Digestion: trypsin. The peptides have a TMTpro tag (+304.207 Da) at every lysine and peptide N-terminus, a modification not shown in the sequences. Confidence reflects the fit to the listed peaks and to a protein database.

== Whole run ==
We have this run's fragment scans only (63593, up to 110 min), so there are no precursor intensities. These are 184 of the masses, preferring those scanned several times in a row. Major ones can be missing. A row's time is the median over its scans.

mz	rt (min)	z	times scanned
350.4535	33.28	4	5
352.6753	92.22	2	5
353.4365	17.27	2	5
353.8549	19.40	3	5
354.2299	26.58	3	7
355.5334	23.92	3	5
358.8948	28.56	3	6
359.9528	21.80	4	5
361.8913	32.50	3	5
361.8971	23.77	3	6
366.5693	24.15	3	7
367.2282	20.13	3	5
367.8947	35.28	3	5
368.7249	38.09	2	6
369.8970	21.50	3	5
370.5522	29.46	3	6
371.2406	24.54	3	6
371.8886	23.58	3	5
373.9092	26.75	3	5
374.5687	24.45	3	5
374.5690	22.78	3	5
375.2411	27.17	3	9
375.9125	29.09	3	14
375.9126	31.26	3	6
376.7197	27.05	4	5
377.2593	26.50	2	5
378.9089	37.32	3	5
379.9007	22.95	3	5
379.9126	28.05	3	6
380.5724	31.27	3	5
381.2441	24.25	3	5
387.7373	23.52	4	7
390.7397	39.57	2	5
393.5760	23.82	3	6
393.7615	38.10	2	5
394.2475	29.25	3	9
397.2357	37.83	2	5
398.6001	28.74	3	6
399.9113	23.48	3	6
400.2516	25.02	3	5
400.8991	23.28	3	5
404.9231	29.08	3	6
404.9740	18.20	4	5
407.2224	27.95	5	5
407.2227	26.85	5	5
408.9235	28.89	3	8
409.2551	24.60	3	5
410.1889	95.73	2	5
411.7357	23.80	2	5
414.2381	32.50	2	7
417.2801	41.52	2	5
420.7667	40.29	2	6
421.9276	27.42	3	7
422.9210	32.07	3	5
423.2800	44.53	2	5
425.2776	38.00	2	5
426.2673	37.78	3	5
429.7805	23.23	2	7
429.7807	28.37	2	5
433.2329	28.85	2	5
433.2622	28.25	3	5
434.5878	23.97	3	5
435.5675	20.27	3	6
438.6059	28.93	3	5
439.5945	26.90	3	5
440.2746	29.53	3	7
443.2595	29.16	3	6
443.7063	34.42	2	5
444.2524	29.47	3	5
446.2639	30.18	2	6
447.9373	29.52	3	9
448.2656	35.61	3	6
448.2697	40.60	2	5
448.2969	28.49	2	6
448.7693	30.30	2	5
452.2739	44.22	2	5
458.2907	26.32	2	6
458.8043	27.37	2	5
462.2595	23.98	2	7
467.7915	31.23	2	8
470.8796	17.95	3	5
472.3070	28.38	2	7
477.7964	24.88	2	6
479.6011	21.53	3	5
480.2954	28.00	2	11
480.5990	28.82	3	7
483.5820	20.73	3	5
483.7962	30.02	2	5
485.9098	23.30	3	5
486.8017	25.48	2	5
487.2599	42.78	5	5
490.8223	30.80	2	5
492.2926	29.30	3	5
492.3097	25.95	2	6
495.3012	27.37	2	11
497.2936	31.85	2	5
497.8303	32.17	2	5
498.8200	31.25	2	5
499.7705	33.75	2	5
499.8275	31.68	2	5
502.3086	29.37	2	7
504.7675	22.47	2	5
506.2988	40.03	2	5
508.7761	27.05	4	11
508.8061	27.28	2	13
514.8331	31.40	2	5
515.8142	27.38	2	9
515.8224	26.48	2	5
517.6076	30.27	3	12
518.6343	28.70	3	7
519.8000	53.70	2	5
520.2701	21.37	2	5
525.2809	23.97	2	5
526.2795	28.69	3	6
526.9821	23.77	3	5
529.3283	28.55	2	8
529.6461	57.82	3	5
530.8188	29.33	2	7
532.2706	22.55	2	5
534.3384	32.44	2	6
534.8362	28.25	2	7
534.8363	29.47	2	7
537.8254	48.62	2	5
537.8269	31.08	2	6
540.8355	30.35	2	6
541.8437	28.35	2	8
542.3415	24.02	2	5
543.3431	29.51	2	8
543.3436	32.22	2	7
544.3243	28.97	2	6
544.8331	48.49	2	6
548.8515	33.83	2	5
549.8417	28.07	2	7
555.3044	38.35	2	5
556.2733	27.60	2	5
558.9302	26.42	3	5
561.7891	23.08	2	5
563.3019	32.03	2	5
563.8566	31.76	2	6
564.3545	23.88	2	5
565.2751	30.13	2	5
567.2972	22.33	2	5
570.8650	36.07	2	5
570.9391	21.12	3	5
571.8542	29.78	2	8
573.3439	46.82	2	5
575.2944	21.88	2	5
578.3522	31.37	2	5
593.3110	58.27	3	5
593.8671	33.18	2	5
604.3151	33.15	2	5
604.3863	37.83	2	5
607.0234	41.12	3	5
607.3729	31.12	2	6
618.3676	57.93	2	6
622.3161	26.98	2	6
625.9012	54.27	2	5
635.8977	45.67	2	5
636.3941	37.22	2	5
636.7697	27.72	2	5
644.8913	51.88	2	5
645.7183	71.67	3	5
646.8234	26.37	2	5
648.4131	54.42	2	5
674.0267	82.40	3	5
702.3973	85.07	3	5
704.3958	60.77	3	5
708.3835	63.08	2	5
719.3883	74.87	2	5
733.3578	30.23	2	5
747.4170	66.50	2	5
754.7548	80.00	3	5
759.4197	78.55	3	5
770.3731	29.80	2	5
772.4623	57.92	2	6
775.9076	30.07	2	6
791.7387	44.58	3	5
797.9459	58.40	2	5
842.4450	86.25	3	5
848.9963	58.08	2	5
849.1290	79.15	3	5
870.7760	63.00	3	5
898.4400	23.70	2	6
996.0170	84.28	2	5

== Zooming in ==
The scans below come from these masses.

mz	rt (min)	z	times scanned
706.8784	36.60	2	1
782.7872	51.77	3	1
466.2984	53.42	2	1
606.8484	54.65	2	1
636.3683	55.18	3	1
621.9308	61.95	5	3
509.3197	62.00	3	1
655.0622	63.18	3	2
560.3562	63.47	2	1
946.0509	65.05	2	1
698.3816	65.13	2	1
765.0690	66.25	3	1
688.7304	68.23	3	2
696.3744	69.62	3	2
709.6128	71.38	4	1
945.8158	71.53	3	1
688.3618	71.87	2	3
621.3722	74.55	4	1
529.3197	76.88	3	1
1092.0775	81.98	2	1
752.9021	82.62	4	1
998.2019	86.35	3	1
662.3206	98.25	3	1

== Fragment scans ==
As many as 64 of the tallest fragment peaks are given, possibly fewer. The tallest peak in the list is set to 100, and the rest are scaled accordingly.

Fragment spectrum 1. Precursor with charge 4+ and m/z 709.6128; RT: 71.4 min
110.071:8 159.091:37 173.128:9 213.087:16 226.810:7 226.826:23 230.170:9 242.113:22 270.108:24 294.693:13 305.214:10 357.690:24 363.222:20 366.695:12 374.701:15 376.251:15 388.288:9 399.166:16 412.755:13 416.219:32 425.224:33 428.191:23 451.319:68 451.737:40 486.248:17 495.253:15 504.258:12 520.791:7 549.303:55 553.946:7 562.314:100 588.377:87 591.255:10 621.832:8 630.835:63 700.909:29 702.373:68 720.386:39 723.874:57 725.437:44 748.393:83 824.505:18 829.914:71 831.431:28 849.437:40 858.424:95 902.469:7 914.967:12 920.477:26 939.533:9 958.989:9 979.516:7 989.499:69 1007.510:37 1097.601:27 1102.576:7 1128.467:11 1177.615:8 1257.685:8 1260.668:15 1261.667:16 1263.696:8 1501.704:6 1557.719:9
Potential peptides:
- AGEWTASIGPDWYGTDVHHK [0.99]
Fragment ions: 562.314 (b3+) | 858.424 (y12++) | 588.377 (y2+) | 748.393 (b4+) | 829.914 (y11++) | 989.499 (b7-H2O+) | 451.319 (y1+) | 630.835 (y8++) | 723.874 (y9++) | 549.303 (y7++) | 725.437 (y3+) | 849.437 (b5+) | 1007.510 (b7+) | 159.091 (imm(W)) | 831.431 (b5-H2O+) | 1097.601 (y7+) | 920.477 (b6+) | 270.108 (int GPD) | 363.222 (y3++) | 824.505 (y4+) | 213.087 (int PD) | 1261.667 (y8+ M+1) | 399.166 (int PDW) | 1260.668 (y8+) | 376.251 (b1+) | 412.755 (y4++) | 294.693 (y2++) | 914.967 (y13++) | 305.214 (whole tag) | 939.533 (y5+) | 110.071 (imm(H)) | 1177.615 (b9+) | 621.832 (y8-H2O++) | 1102.576 (b8-H2O+) | 520.791 (y6++) | 979.516 (a7+) | 902.469 (b6-H2O+)

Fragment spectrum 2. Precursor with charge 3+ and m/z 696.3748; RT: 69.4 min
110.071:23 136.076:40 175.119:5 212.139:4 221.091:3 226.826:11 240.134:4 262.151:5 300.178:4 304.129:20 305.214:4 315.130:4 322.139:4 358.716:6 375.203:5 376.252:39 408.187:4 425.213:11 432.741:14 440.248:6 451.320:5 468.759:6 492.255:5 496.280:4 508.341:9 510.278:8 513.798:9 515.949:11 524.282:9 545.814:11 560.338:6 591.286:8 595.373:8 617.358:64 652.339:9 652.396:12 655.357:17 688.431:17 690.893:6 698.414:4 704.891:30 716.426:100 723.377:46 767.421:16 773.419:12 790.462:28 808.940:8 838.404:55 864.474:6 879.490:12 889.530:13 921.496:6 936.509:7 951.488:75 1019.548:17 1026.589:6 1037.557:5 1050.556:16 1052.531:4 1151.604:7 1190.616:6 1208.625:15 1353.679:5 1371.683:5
Potential peptides:
- APSGVYGTVIDAQVYSR [0.99]
Fragment ions: 716.426 (b5+) | 951.488 (y8+) | 617.358 (b4+) | 838.404 (y7+) | 723.377 (y6+) | 136.076 (imm(Y)) | 376.252 (b1+) | 304.129 (int YGT-H2O) | 688.431 (a5+) | 1019.548 (b8-H2O+) | 1050.556 (y9+) | 1208.625 (y11+) | 879.490 (b6+) | 425.213 (y3+) | 524.282 (y4+) | 652.339 (y5+) | 936.509 (b7+) | 1151.604 (y10+) | 1190.616 (y11-H2O+) | 560.338 (b3+) | 1371.683 (y12+) | 1353.679 (y12-H2O+) | 1037.557 (b8+) | 262.151 (y2+) | 175.119 (y1+) | 698.414 (b5-H2O+) | 315.130 (int DAQ) | 305.214 (whole tag) | 408.187 (y3-NH3+) | 322.139 (int YGT) | 221.091 (int YG)

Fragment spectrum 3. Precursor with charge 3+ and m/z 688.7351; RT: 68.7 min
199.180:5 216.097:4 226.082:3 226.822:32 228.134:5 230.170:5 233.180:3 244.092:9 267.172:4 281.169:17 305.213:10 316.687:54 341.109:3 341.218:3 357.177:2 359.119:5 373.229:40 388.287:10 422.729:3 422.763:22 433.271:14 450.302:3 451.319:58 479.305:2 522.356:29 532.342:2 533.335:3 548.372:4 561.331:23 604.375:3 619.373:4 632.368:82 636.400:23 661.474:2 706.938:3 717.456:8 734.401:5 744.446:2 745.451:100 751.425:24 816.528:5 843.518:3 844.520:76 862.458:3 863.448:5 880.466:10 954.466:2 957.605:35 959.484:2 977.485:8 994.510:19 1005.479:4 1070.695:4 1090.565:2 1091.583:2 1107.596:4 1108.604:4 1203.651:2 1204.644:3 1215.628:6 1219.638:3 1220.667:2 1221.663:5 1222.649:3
Potential peptides:
- QQALVLINEDNAK [0.99]
Fragment ions: 745.451 (b4+) | 632.368 (b3+) | 844.520 (b5+) | 451.319 (y1+) | 957.605 (b6+) | 522.356 (y2+) | 751.425 (y4+) | 561.331 (b2+) | 636.400 (y3+) | 994.510 (y6+) | 433.271 (b1+) | 880.466 (y5+) | 305.213 (whole tag) | 244.092 (int NE) | 977.485 (y6-NH3+) | 717.456 (a4+) | 228.134 (int IN) | 734.401 (y4-NH3+) | 816.528 (a5+) | 359.119 (int NED) | 863.448 (y5-NH3+) | 619.373 (y3-NH3+) | 1108.604 (y7+ M+1) | 1107.596 (y7+) | 1070.695 (b7+) | 216.097 (int NE-CO) | 862.458 (y5-H2O+) | 604.375 (a3+) | 226.082 (int NE-H2O) | 341.109 (int NED-H2O) | 533.335 (a2+) | 341.218 (int LIN) | 357.177 (int INE) | 1090.565 (y7-NH3+) | 1203.651 (y8-NH3+)

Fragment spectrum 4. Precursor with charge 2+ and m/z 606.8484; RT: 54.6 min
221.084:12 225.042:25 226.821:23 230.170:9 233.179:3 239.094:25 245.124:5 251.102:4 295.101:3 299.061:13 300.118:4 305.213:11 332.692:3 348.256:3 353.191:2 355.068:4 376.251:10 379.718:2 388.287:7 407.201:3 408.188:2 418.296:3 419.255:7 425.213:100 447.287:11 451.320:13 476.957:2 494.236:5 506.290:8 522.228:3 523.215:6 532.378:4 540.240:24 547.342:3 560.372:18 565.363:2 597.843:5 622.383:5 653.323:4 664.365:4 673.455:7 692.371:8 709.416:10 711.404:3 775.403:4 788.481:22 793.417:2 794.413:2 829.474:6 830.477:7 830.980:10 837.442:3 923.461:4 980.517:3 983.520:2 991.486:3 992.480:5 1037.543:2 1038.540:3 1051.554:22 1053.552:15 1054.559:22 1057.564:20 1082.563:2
Potential peptides:
- AALIDSYR [0.95]
Fragment ions: 425.213 (y3+) | 540.240 (y4+) | 788.481 (b5+) | 560.372 (b3+) | 305.213 (whole tag) | 447.287 (b2+) | 376.251 (b1+) | 673.455 (b4+) | 523.215 (y4-NH3+) | 597.843 (parent-H2O++) | 653.323 (y5+) | 532.378 (a3+) | 348.256 (a1+) | 522.228 (y4-H2O+) | 407.201 (y3-H2O+) | 837.442 (y7+) | 408.188 (y3-NH3+)

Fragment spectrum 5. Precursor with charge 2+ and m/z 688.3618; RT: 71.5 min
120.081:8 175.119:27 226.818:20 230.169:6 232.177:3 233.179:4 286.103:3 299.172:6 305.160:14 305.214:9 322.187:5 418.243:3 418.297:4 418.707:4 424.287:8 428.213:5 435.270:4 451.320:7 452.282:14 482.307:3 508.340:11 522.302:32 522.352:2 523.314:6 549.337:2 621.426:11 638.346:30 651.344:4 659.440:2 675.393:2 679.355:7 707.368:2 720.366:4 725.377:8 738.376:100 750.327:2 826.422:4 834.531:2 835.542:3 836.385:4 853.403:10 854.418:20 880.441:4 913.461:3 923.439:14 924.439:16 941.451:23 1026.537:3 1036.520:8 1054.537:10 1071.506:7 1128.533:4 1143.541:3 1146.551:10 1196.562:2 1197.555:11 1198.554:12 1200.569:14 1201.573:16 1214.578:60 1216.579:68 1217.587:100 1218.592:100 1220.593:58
Potential peptides:
- FADSESLFR [0.99]
Fragment ions: 738.376 (y6+) | 522.302 (y4+) | 638.346 (b3+) | 175.119 (y1+) | 941.451 (b6+) | 854.418 (b5+) | 924.439 (y8+) | 305.160 (y2-NH3+) | 923.439 (b6-H2O+) | 452.282 (b1+) | 853.403 (y7+) | 1054.537 (b7+) | 305.214 (whole tag) | 725.377 (b4+) | 1036.520 (b7-H2O+) | 424.287 (a1+) | 120.081 (imm(F)) | 679.355 (parent-H2O++) | 523.314 (b2+) | 322.187 (y2+) | 435.270 (y3+) | 651.344 (y5+) | 720.366 (y6-H2O+) | 826.422 (a5+) | 418.243 (y3-NH3+) | 1026.537 (a7+) | 913.461 (a6+) | 707.368 (b4-H2O+)

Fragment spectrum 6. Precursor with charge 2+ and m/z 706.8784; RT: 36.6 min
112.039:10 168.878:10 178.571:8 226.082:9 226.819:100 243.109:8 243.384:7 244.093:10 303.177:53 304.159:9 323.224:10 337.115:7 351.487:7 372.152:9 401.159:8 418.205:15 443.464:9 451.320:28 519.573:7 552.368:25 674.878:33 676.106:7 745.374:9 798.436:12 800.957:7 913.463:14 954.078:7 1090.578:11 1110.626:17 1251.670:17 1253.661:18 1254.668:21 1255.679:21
Potential peptides: no reliable match

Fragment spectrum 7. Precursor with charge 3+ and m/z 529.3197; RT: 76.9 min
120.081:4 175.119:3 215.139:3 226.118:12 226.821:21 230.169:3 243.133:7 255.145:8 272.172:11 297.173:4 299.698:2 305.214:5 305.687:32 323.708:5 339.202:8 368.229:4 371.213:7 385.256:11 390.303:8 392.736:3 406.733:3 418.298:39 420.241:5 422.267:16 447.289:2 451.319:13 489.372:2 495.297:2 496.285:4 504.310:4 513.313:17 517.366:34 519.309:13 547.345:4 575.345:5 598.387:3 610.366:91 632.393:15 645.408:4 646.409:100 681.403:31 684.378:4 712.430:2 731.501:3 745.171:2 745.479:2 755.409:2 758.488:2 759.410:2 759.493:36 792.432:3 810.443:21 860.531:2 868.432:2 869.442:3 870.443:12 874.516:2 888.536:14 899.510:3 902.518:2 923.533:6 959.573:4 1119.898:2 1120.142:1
Potential peptides:
- DVLIENFK [0.90]
Fragment ions: 632.393 (b3+) | 519.309 (b2+) | 451.319 (y1+) | 305.214 (whole tag) | 420.241 (b1+) | 575.345 (y7-NH3++) | 120.081 (imm(F)) | 598.387 (y2+) | 712.430 (y3+) | 874.516 (b5+) | 745.479 (b4+) | 299.698 (y2++)

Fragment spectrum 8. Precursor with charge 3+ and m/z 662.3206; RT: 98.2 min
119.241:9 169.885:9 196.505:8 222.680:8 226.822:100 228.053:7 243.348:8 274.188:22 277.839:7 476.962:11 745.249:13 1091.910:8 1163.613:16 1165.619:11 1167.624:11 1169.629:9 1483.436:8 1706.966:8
Potential peptides: no confident match

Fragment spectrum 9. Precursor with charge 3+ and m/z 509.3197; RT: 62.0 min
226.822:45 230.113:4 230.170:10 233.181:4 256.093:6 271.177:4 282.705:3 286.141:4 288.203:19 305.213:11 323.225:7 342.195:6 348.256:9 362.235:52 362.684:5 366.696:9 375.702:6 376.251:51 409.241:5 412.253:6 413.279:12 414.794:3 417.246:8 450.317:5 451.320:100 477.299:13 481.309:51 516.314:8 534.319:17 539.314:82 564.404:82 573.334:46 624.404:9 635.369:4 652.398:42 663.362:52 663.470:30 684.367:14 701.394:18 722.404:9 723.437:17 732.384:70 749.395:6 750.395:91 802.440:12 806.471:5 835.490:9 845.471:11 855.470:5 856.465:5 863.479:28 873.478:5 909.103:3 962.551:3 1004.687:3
Potential peptides:
- ATGESIVLK [0.99]
Fragment ions: 451.320 (y1+) | 750.395 (b5+) | 564.404 (y2+) | 732.384 (b5-H2O+) | 663.362 (b4+) | 376.251 (b1+) | 663.470 (y3+) | 863.479 (b6+) | 534.319 (b3+) | 477.299 (b2+) | 305.213 (whole tag) | 845.471 (b6-H2O+) | 722.404 (a5+) | 348.256 (a1+) | 516.314 (b3-H2O+) | 635.369 (a4+) | 962.551 (b7+) | 282.705 (y2++)
Probable second peptide in the scan: AYLATQGVEIR, charge 3, m/z 508.96; its peaks: 288.203 (y2+) | 417.246 (y3+) | 539.314 (b2+) | 573.334 (y5+) | 652.398 (b3+) | 701.394 (y6+) | 723.437 (b4+) | 802.440 (y7+) | 873.478 (y8+)

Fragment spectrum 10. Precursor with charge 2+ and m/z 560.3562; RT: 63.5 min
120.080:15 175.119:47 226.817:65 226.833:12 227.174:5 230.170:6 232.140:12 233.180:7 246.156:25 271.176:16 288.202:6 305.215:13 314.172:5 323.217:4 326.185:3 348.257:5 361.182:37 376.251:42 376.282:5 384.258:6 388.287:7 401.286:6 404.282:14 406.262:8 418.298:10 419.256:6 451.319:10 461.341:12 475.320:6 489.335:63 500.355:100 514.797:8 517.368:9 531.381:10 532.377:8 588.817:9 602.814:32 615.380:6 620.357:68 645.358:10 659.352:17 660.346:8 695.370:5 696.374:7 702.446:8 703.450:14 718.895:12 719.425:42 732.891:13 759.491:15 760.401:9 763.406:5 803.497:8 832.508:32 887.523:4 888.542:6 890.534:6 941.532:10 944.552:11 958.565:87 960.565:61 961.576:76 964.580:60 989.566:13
Potential peptides:
- TVDVLIR [0.98]
Fragment ions: 500.355 (y4+) | 620.357 (b3+) | 175.119 (y1+) | 719.425 (b4+) | 832.508 (b5+) | 271.176 (y2-NH3+) | 305.215 (whole tag) | 406.262 (b1+) | 615.380 (y5+) | 288.202 (y2+) | 401.286 (y3+) | 384.258 (y3-NH3+) | 314.172 (int VDV)

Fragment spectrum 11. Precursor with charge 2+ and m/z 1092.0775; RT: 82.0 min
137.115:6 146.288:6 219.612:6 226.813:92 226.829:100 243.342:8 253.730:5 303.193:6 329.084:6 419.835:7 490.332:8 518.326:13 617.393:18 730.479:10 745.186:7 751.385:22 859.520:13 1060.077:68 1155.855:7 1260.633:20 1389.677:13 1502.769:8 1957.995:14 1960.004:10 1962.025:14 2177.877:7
Potential peptides:
- GGVVIEPM(ox)LTDQWYVR [0.90]
Fragment ions: 1060.077 (parent-CH4SO++) | 751.385 (y5+) | 1260.633 (y10-CH4SO+) | 617.393 (b4+) | 859.520 (b6+) | 1389.677 (y11-CH4SO+) | 518.326 (b3+) | 730.479 (b5+) | 1502.769 (y12-CH4SO+) | 490.332 (a3+)

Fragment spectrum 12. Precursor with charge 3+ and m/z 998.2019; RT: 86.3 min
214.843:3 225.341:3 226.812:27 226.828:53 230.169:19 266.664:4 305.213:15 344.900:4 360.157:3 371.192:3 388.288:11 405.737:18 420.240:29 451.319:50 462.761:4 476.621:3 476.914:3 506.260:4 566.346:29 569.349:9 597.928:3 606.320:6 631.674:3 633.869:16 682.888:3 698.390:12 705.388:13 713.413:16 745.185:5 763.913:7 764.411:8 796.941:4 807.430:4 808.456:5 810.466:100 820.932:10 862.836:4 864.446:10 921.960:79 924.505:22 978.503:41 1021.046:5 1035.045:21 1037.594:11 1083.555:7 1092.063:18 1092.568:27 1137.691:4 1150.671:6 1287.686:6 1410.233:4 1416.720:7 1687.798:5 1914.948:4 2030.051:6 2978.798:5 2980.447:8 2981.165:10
Potential peptides:
- DWVKEEMNSDLLNPFDK [0.99]
Fragment ions: 810.466 (y4+) | 921.960 (b10++) | 451.319 (y1+) | 978.503 (b11++) | 420.240 (b1+) | 566.346 (y2+) | 1092.568 (b13++ M+1) | 924.505 (y5+) | 1035.045 (b12++) | 405.737 (y4++) | 1092.063 (b13++) | 713.413 (y3+) | 633.869 (b5++) | 305.213 (whole tag) | 705.388 (b3+) | 698.390 (b6++) | 1037.594 (y6+) | 820.932 (b8++) | 864.446 (b9++) | 569.349 (b4++) | 764.411 (b7++ M+1) | 763.913 (b7++) | 1083.555 (b13-NH3++) | 606.320 (b2+) | 1150.671 (y7+) | 1137.691 (b4+) | 462.761 (y5++) | 360.157 (int PFD)

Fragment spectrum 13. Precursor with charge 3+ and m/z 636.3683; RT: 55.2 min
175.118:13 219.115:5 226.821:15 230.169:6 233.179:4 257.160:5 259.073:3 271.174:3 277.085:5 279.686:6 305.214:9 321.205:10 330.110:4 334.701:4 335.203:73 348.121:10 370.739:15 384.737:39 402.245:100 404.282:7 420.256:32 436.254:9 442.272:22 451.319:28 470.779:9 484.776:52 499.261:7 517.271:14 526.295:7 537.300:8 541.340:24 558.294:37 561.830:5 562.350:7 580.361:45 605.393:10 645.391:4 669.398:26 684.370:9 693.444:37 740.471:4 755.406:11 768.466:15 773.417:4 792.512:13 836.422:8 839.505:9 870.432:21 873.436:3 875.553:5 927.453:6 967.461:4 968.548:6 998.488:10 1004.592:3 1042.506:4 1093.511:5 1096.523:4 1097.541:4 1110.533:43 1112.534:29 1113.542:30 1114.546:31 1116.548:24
Potential peptides:
- HVQVAEM(ox)VIEK [0.99]
Fragment ions: 335.203 (b3++) | 484.776 (b6++) | 580.361 (y2+) | 384.737 (b4++) | 693.444 (y3+) | 558.294 (b7++) | 420.256 (b5++) | 451.319 (y1+) | 669.398 (b3+) | 541.340 (b2+) | 442.272 (b1+) | 768.466 (b4+) | 792.512 (y4+) | 348.121 (int AEM(ox)) | 839.505 (b5+) | 305.214 (whole tag) | 562.350 (y2-H2O+) | 968.548 (b6+) | 277.085 (int EM(ox)) | 875.553 (y5-CH4SO+) | 740.471 (a4+) | 330.110 (int AEM(ox)-H2O) | 259.073 (int EM(ox)-H2O) | 271.174 (b2++) | 1004.592 (y6-CH4SO+)

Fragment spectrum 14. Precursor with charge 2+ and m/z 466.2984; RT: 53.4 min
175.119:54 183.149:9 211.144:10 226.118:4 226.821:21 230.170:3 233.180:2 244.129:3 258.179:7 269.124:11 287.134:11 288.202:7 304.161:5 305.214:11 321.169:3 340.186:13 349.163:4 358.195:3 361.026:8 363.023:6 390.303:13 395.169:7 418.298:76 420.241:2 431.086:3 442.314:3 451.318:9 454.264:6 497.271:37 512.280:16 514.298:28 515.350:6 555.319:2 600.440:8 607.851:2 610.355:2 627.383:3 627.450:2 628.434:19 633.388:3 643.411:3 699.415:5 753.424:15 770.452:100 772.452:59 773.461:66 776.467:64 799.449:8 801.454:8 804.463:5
Potential peptides: no confident match

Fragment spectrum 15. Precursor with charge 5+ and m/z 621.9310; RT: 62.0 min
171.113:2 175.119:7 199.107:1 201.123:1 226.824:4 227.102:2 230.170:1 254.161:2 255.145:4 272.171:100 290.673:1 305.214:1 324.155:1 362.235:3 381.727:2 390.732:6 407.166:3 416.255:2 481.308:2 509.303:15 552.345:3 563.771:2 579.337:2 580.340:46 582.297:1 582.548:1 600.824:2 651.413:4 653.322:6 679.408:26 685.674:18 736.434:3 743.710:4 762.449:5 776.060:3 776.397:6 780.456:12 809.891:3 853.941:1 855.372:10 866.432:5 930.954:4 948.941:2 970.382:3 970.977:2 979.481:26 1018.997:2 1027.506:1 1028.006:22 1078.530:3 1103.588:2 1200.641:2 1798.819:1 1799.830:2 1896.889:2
Potential peptides:
- GFAVTPPELTKDDERYPGHDPR [0.90]
Fragment ions: 272.171 (y2+) | 580.340 (b3+) | 679.408 (b4+) | 979.481 (y8-H2O+) | 509.303 (b2+) | 780.456 (b5+) | 175.119 (y1+) | 776.397 (y17+++ M+1) | 762.449 (b5-H2O+) | 743.710 (y16+++) | 651.413 (a4+) | 255.145 (y2-NH3+) | 552.345 (a3+) | 776.060 (y17+++) | 362.235 (b1+) | 407.166 (int PGHD) | 481.308 (a2+) | 563.771 (y9++) | 227.102 (int PE) | 254.161 (y2-H2O+) | 171.113 (int AV) | 324.155 (int PPE) | 199.107 (int TP) | 201.123 (int VT) | 305.214 (whole tag)

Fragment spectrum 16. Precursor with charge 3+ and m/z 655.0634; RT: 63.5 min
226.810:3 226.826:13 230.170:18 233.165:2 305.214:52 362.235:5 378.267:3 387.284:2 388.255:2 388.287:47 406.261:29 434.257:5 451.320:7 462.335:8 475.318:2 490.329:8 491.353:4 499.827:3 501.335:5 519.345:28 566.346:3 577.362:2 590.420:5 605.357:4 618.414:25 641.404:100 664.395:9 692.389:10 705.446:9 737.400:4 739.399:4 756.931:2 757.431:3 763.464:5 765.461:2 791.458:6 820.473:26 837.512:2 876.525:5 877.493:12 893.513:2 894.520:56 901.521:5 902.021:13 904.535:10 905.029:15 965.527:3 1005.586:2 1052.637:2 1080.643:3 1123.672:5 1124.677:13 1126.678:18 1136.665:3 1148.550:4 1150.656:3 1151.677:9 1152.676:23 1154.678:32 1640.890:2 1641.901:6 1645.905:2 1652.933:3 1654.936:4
Potential peptides:
- EPLFSSKDK [0.50]
- ELGFVDKDK [0.05]
Another sequence also explains some of the peaks.
Fragment ions (best match): 305.214 (whole tag) | 406.261 (a1+) | 451.320 (y1+) | 791.458 (b4+) | 763.464 (a4+) | 434.257 (b1+) | 499.827 (y3++) | 757.431 (b8++ M+1) | 566.346 (y2+) | 965.527 (b6+) | 765.461 (y8++) | 756.931 (b8++)

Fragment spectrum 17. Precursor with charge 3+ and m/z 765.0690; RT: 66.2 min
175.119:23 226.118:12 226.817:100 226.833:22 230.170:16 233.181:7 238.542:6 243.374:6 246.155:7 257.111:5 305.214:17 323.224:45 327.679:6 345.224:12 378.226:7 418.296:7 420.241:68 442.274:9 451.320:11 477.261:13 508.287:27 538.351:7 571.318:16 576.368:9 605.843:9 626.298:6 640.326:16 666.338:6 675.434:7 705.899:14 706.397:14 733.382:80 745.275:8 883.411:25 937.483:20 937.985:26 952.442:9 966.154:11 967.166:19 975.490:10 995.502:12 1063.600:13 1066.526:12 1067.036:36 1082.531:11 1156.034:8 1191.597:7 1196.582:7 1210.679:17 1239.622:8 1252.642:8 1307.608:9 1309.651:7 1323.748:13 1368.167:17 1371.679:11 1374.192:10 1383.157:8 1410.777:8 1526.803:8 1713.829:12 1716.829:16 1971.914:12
Potential peptides:
- NAYGGPMPEIAEVETVRR [0.30]
Fragment ions: 937.985 (y17++) | 175.119 (y1+) | 305.214 (whole tag) | 995.502 (b7+) | 1526.803 (y13+)

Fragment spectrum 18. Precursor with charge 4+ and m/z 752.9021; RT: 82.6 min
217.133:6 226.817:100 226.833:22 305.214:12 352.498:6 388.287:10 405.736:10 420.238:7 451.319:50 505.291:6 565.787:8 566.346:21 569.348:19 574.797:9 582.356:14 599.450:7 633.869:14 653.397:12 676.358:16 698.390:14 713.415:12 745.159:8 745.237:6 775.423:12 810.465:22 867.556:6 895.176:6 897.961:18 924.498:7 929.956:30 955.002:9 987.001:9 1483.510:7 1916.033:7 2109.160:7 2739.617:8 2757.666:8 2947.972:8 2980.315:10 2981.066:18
Compared with scan 12, this peptide measures about 16.00 Da heavier. The peaks in common include that scan's b4++, b5++, b6++, y1+, y2+, y3+, y4+ and y4++. Shifted by that mass, divided by the ion's charge: scan 12's b10++ to 929.956.
Potential peptides:
- DWVKEEM(ox)NSDLLNPFDK [0.99]
Fragment ions: 451.319 (y1+) | 929.956 (b10++) | 810.465 (y4+) | 566.346 (y2+) | 569.348 (b4++) | 698.390 (b6++) | 633.869 (b5++) | 305.214 (whole tag) | 713.415 (y3+) | 405.736 (y4++) | 420.238 (b1+)

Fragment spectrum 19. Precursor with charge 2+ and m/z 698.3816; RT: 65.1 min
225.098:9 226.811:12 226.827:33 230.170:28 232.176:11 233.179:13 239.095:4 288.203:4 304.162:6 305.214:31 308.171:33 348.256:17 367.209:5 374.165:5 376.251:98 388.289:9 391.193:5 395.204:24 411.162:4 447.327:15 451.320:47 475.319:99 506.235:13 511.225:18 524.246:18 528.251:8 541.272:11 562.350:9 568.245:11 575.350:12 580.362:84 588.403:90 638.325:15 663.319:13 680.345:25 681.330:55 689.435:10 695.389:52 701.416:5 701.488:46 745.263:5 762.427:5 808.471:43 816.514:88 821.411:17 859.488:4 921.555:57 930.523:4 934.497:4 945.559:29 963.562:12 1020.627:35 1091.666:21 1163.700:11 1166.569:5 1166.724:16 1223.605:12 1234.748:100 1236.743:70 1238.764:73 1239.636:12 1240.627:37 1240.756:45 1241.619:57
Potential peptides:
- SNWELSSLR [0.90]
Fragment ions: 305.214 (whole tag) | 821.411 (b4+) | 575.350 (y5+) | 934.497 (b5+) | 288.203 (y2+)
Probable second peptide in the scan: AVLLDEK, charge 2, m/z 698.44; its peaks: 451.320 (y1+) | 475.319 (b2+) | 580.362 (y2+) | 588.403 (b3+) | 695.389 (y3+) | 701.488 (b4+) | 808.471 (y4+) | 816.514 (b5+) | 921.555 (y5+) | 945.559 (b6+) | 1020.627 (y6+)

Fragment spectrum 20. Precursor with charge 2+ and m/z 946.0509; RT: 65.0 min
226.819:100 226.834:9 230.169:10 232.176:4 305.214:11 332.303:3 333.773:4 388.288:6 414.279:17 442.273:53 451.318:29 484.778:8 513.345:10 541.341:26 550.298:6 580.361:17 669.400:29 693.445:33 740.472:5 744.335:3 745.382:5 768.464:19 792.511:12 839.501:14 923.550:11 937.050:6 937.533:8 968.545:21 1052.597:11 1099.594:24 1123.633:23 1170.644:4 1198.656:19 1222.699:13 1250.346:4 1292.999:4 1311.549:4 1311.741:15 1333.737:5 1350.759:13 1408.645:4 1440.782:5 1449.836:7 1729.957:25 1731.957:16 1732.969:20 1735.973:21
Against scan 13, this peptide measures about 16.00 Da lighter. Shared peaks include scan 13's b4+, b5+, b6+, b6++, y1+, y2+, y3+ and y4+. Shifted by that mass, divided by the ion's charge: that scan's b7++ to 550.298.
Potential peptides:
- HVQVAEMVIEK [0.99]
Fragment ions: 442.273 (b1+) | 693.445 (y3+) | 669.400 (b3+) | 451.318 (y1+) | 541.341 (b2+) | 1099.594 (b7+) | 1123.633 (y7+) | 968.545 (b6+) | 1198.656 (b8+) | 768.464 (b4+) | 414.279 (a1+) | 580.361 (y2+) | 1311.741 (b9+) | 839.501 (b5+) | 1350.759 (y9+) | 1222.699 (y8+) | 792.511 (y4+) | 923.550 (y5+) | 305.214 (whole tag) | 1052.597 (y6+) | 513.345 (a2+) | 484.778 (b6++) | 937.533 (parent-NH3++) | 1449.836 (y10+) | 550.298 (b7++) | 937.050 (parent-H2O++) | 740.472 (a4+) | 1333.737 (y9-NH3+) | 1440.782 (b10+)

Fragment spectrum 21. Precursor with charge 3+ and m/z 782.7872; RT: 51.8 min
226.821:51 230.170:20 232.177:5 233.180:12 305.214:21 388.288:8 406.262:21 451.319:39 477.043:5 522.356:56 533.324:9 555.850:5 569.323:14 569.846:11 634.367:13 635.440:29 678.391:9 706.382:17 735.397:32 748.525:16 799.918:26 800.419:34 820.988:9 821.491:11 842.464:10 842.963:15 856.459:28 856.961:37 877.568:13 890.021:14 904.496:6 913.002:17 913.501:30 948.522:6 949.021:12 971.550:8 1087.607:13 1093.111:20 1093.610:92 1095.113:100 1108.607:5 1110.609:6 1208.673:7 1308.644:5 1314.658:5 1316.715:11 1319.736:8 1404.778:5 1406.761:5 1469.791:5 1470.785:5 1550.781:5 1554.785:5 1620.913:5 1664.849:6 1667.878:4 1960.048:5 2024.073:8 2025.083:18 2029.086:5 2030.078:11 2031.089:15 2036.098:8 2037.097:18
Potential peptides:
- TYHKESDELIAK [0.99]
Fragment ions: 522.356 (y2+) | 451.319 (y1+) | 856.961 (b9++ M+1) | 800.419 (b8++ M+1) | 735.397 (b7++) | 913.501 (b10++ M+1) | 635.440 (y3+) | 856.459 (b9++) | 799.918 (b8++) | 305.214 (whole tag) | 406.262 (b1+) | 913.002 (b10++) | 706.382 (b3+) | 748.525 (y4+) | 569.323 (b2+) | 634.367 (b5++) | 877.568 (y5+) | 949.021 (b11++ M+1) | 821.491 (y9++ M+1) | 569.846 (b4++) | 820.988 (y9++) | 678.391 (a3+) | 1208.673 (y8+) | 948.522 (b11++) | 904.496 (b10-NH3++) | 1470.785 (b7+ M+1) | 1469.791 (b7+)

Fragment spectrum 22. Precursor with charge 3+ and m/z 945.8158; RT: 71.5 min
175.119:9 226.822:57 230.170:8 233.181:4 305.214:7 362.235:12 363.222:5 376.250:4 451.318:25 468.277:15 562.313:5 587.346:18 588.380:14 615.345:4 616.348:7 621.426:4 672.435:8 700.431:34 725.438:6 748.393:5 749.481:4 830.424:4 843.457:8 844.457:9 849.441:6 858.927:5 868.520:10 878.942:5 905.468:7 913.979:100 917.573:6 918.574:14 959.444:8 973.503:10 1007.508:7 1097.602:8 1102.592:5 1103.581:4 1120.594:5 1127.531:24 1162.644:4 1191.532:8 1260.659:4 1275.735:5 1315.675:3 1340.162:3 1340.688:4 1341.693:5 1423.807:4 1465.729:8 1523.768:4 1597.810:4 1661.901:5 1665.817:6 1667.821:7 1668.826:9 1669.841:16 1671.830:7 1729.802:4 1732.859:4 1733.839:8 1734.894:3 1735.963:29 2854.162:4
The same neutral mass as scan 1, in a different charge state and at about the same time. The peaks in common include that scan's b5+, b7+, y1+, y2+, y3+, y3++, y7+ and y8+.
Potential peptides:
- AGEWTASIGPDWYGTDVHHK [0.99]
Fragment ions: 451.318 (y1+) | 588.380 (y2+) | 1097.602 (y7+) | 305.214 (whole tag) | 1007.508 (b7+) | 725.438 (y3+) | 849.441 (b5+) | 562.313 (b3+) | 1120.594 (b8+) | 1102.592 (b8-H2O+) | 363.222 (y3++) | 748.393 (b4+) | 1260.659 (y8+) | 376.250 (b1+)
Probable second peptide in the scan: YFIDEPAGAAVK, charge 2, m/z 945.04; its peaks: 615.345 (b2+) | 621.426 (y3+) | 749.481 (y5+) | 843.457 (b4+) | 917.573 (y7+)

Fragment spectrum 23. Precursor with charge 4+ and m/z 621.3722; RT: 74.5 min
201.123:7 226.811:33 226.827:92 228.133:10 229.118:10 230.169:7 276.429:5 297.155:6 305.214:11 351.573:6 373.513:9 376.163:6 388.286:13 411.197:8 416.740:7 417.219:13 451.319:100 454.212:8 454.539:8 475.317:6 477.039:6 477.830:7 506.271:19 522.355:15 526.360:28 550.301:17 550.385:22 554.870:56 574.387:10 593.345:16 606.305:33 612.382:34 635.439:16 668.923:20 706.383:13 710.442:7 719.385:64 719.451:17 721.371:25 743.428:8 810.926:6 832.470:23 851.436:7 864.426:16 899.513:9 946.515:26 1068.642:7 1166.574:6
Potential peptides:
- EGDLLNVTLDGPAKK [0.98]
Fragment ions: 451.319 (y1+) | 719.385 (b4+) | 554.870 (y5++) | 612.382 (y6++) | 606.305 (b3+) | 526.360 (y4++) | 946.515 (b6+) | 832.470 (b5+) | 668.923 (y7++) | 719.451 (y8++) | 305.214 (whole tag) | 228.133 (int LN) | 229.118 (int DL) | 201.123 (int VT) | 710.442 (y8-H2O++) | 477.830 (y3++)

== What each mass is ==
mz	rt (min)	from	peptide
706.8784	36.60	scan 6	unknown
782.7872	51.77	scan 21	TYHKESDELIAK
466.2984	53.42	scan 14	unknown
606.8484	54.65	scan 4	AALIDSYR
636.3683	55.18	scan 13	HVQVAEM(ox)VIEK
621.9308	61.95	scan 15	GFAVTPPELTKDDERYPGHDPR
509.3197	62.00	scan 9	ATGESIVLK
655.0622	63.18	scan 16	EPLFSSKDK (uncertain)
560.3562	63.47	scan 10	TVDVLIR
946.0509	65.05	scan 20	HVQVAEMVIEK
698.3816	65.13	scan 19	SNWELSSLR
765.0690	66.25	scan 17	NAYGGPMPEIAEVETVRR (only a guess)
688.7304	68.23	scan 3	QQALVLINEDNAK
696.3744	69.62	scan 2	APSGVYGTVIDAQVYSR
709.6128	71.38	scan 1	AGEWTASIGPDWYGTDVHHK
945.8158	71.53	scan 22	AGEWTASIGPDWYGTDVHHK
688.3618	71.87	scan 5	FADSESLFR
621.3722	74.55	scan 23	EGDLLNVTLDGPAKK
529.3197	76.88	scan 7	DVLIENFK
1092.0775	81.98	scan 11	GGVVIEPM(ox)LTDQWYVR
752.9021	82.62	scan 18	DWVKEEM(ox)NSDLLNPFDK
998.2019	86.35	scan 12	DWVKEEMNSDLLNPFDK
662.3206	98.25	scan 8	unknown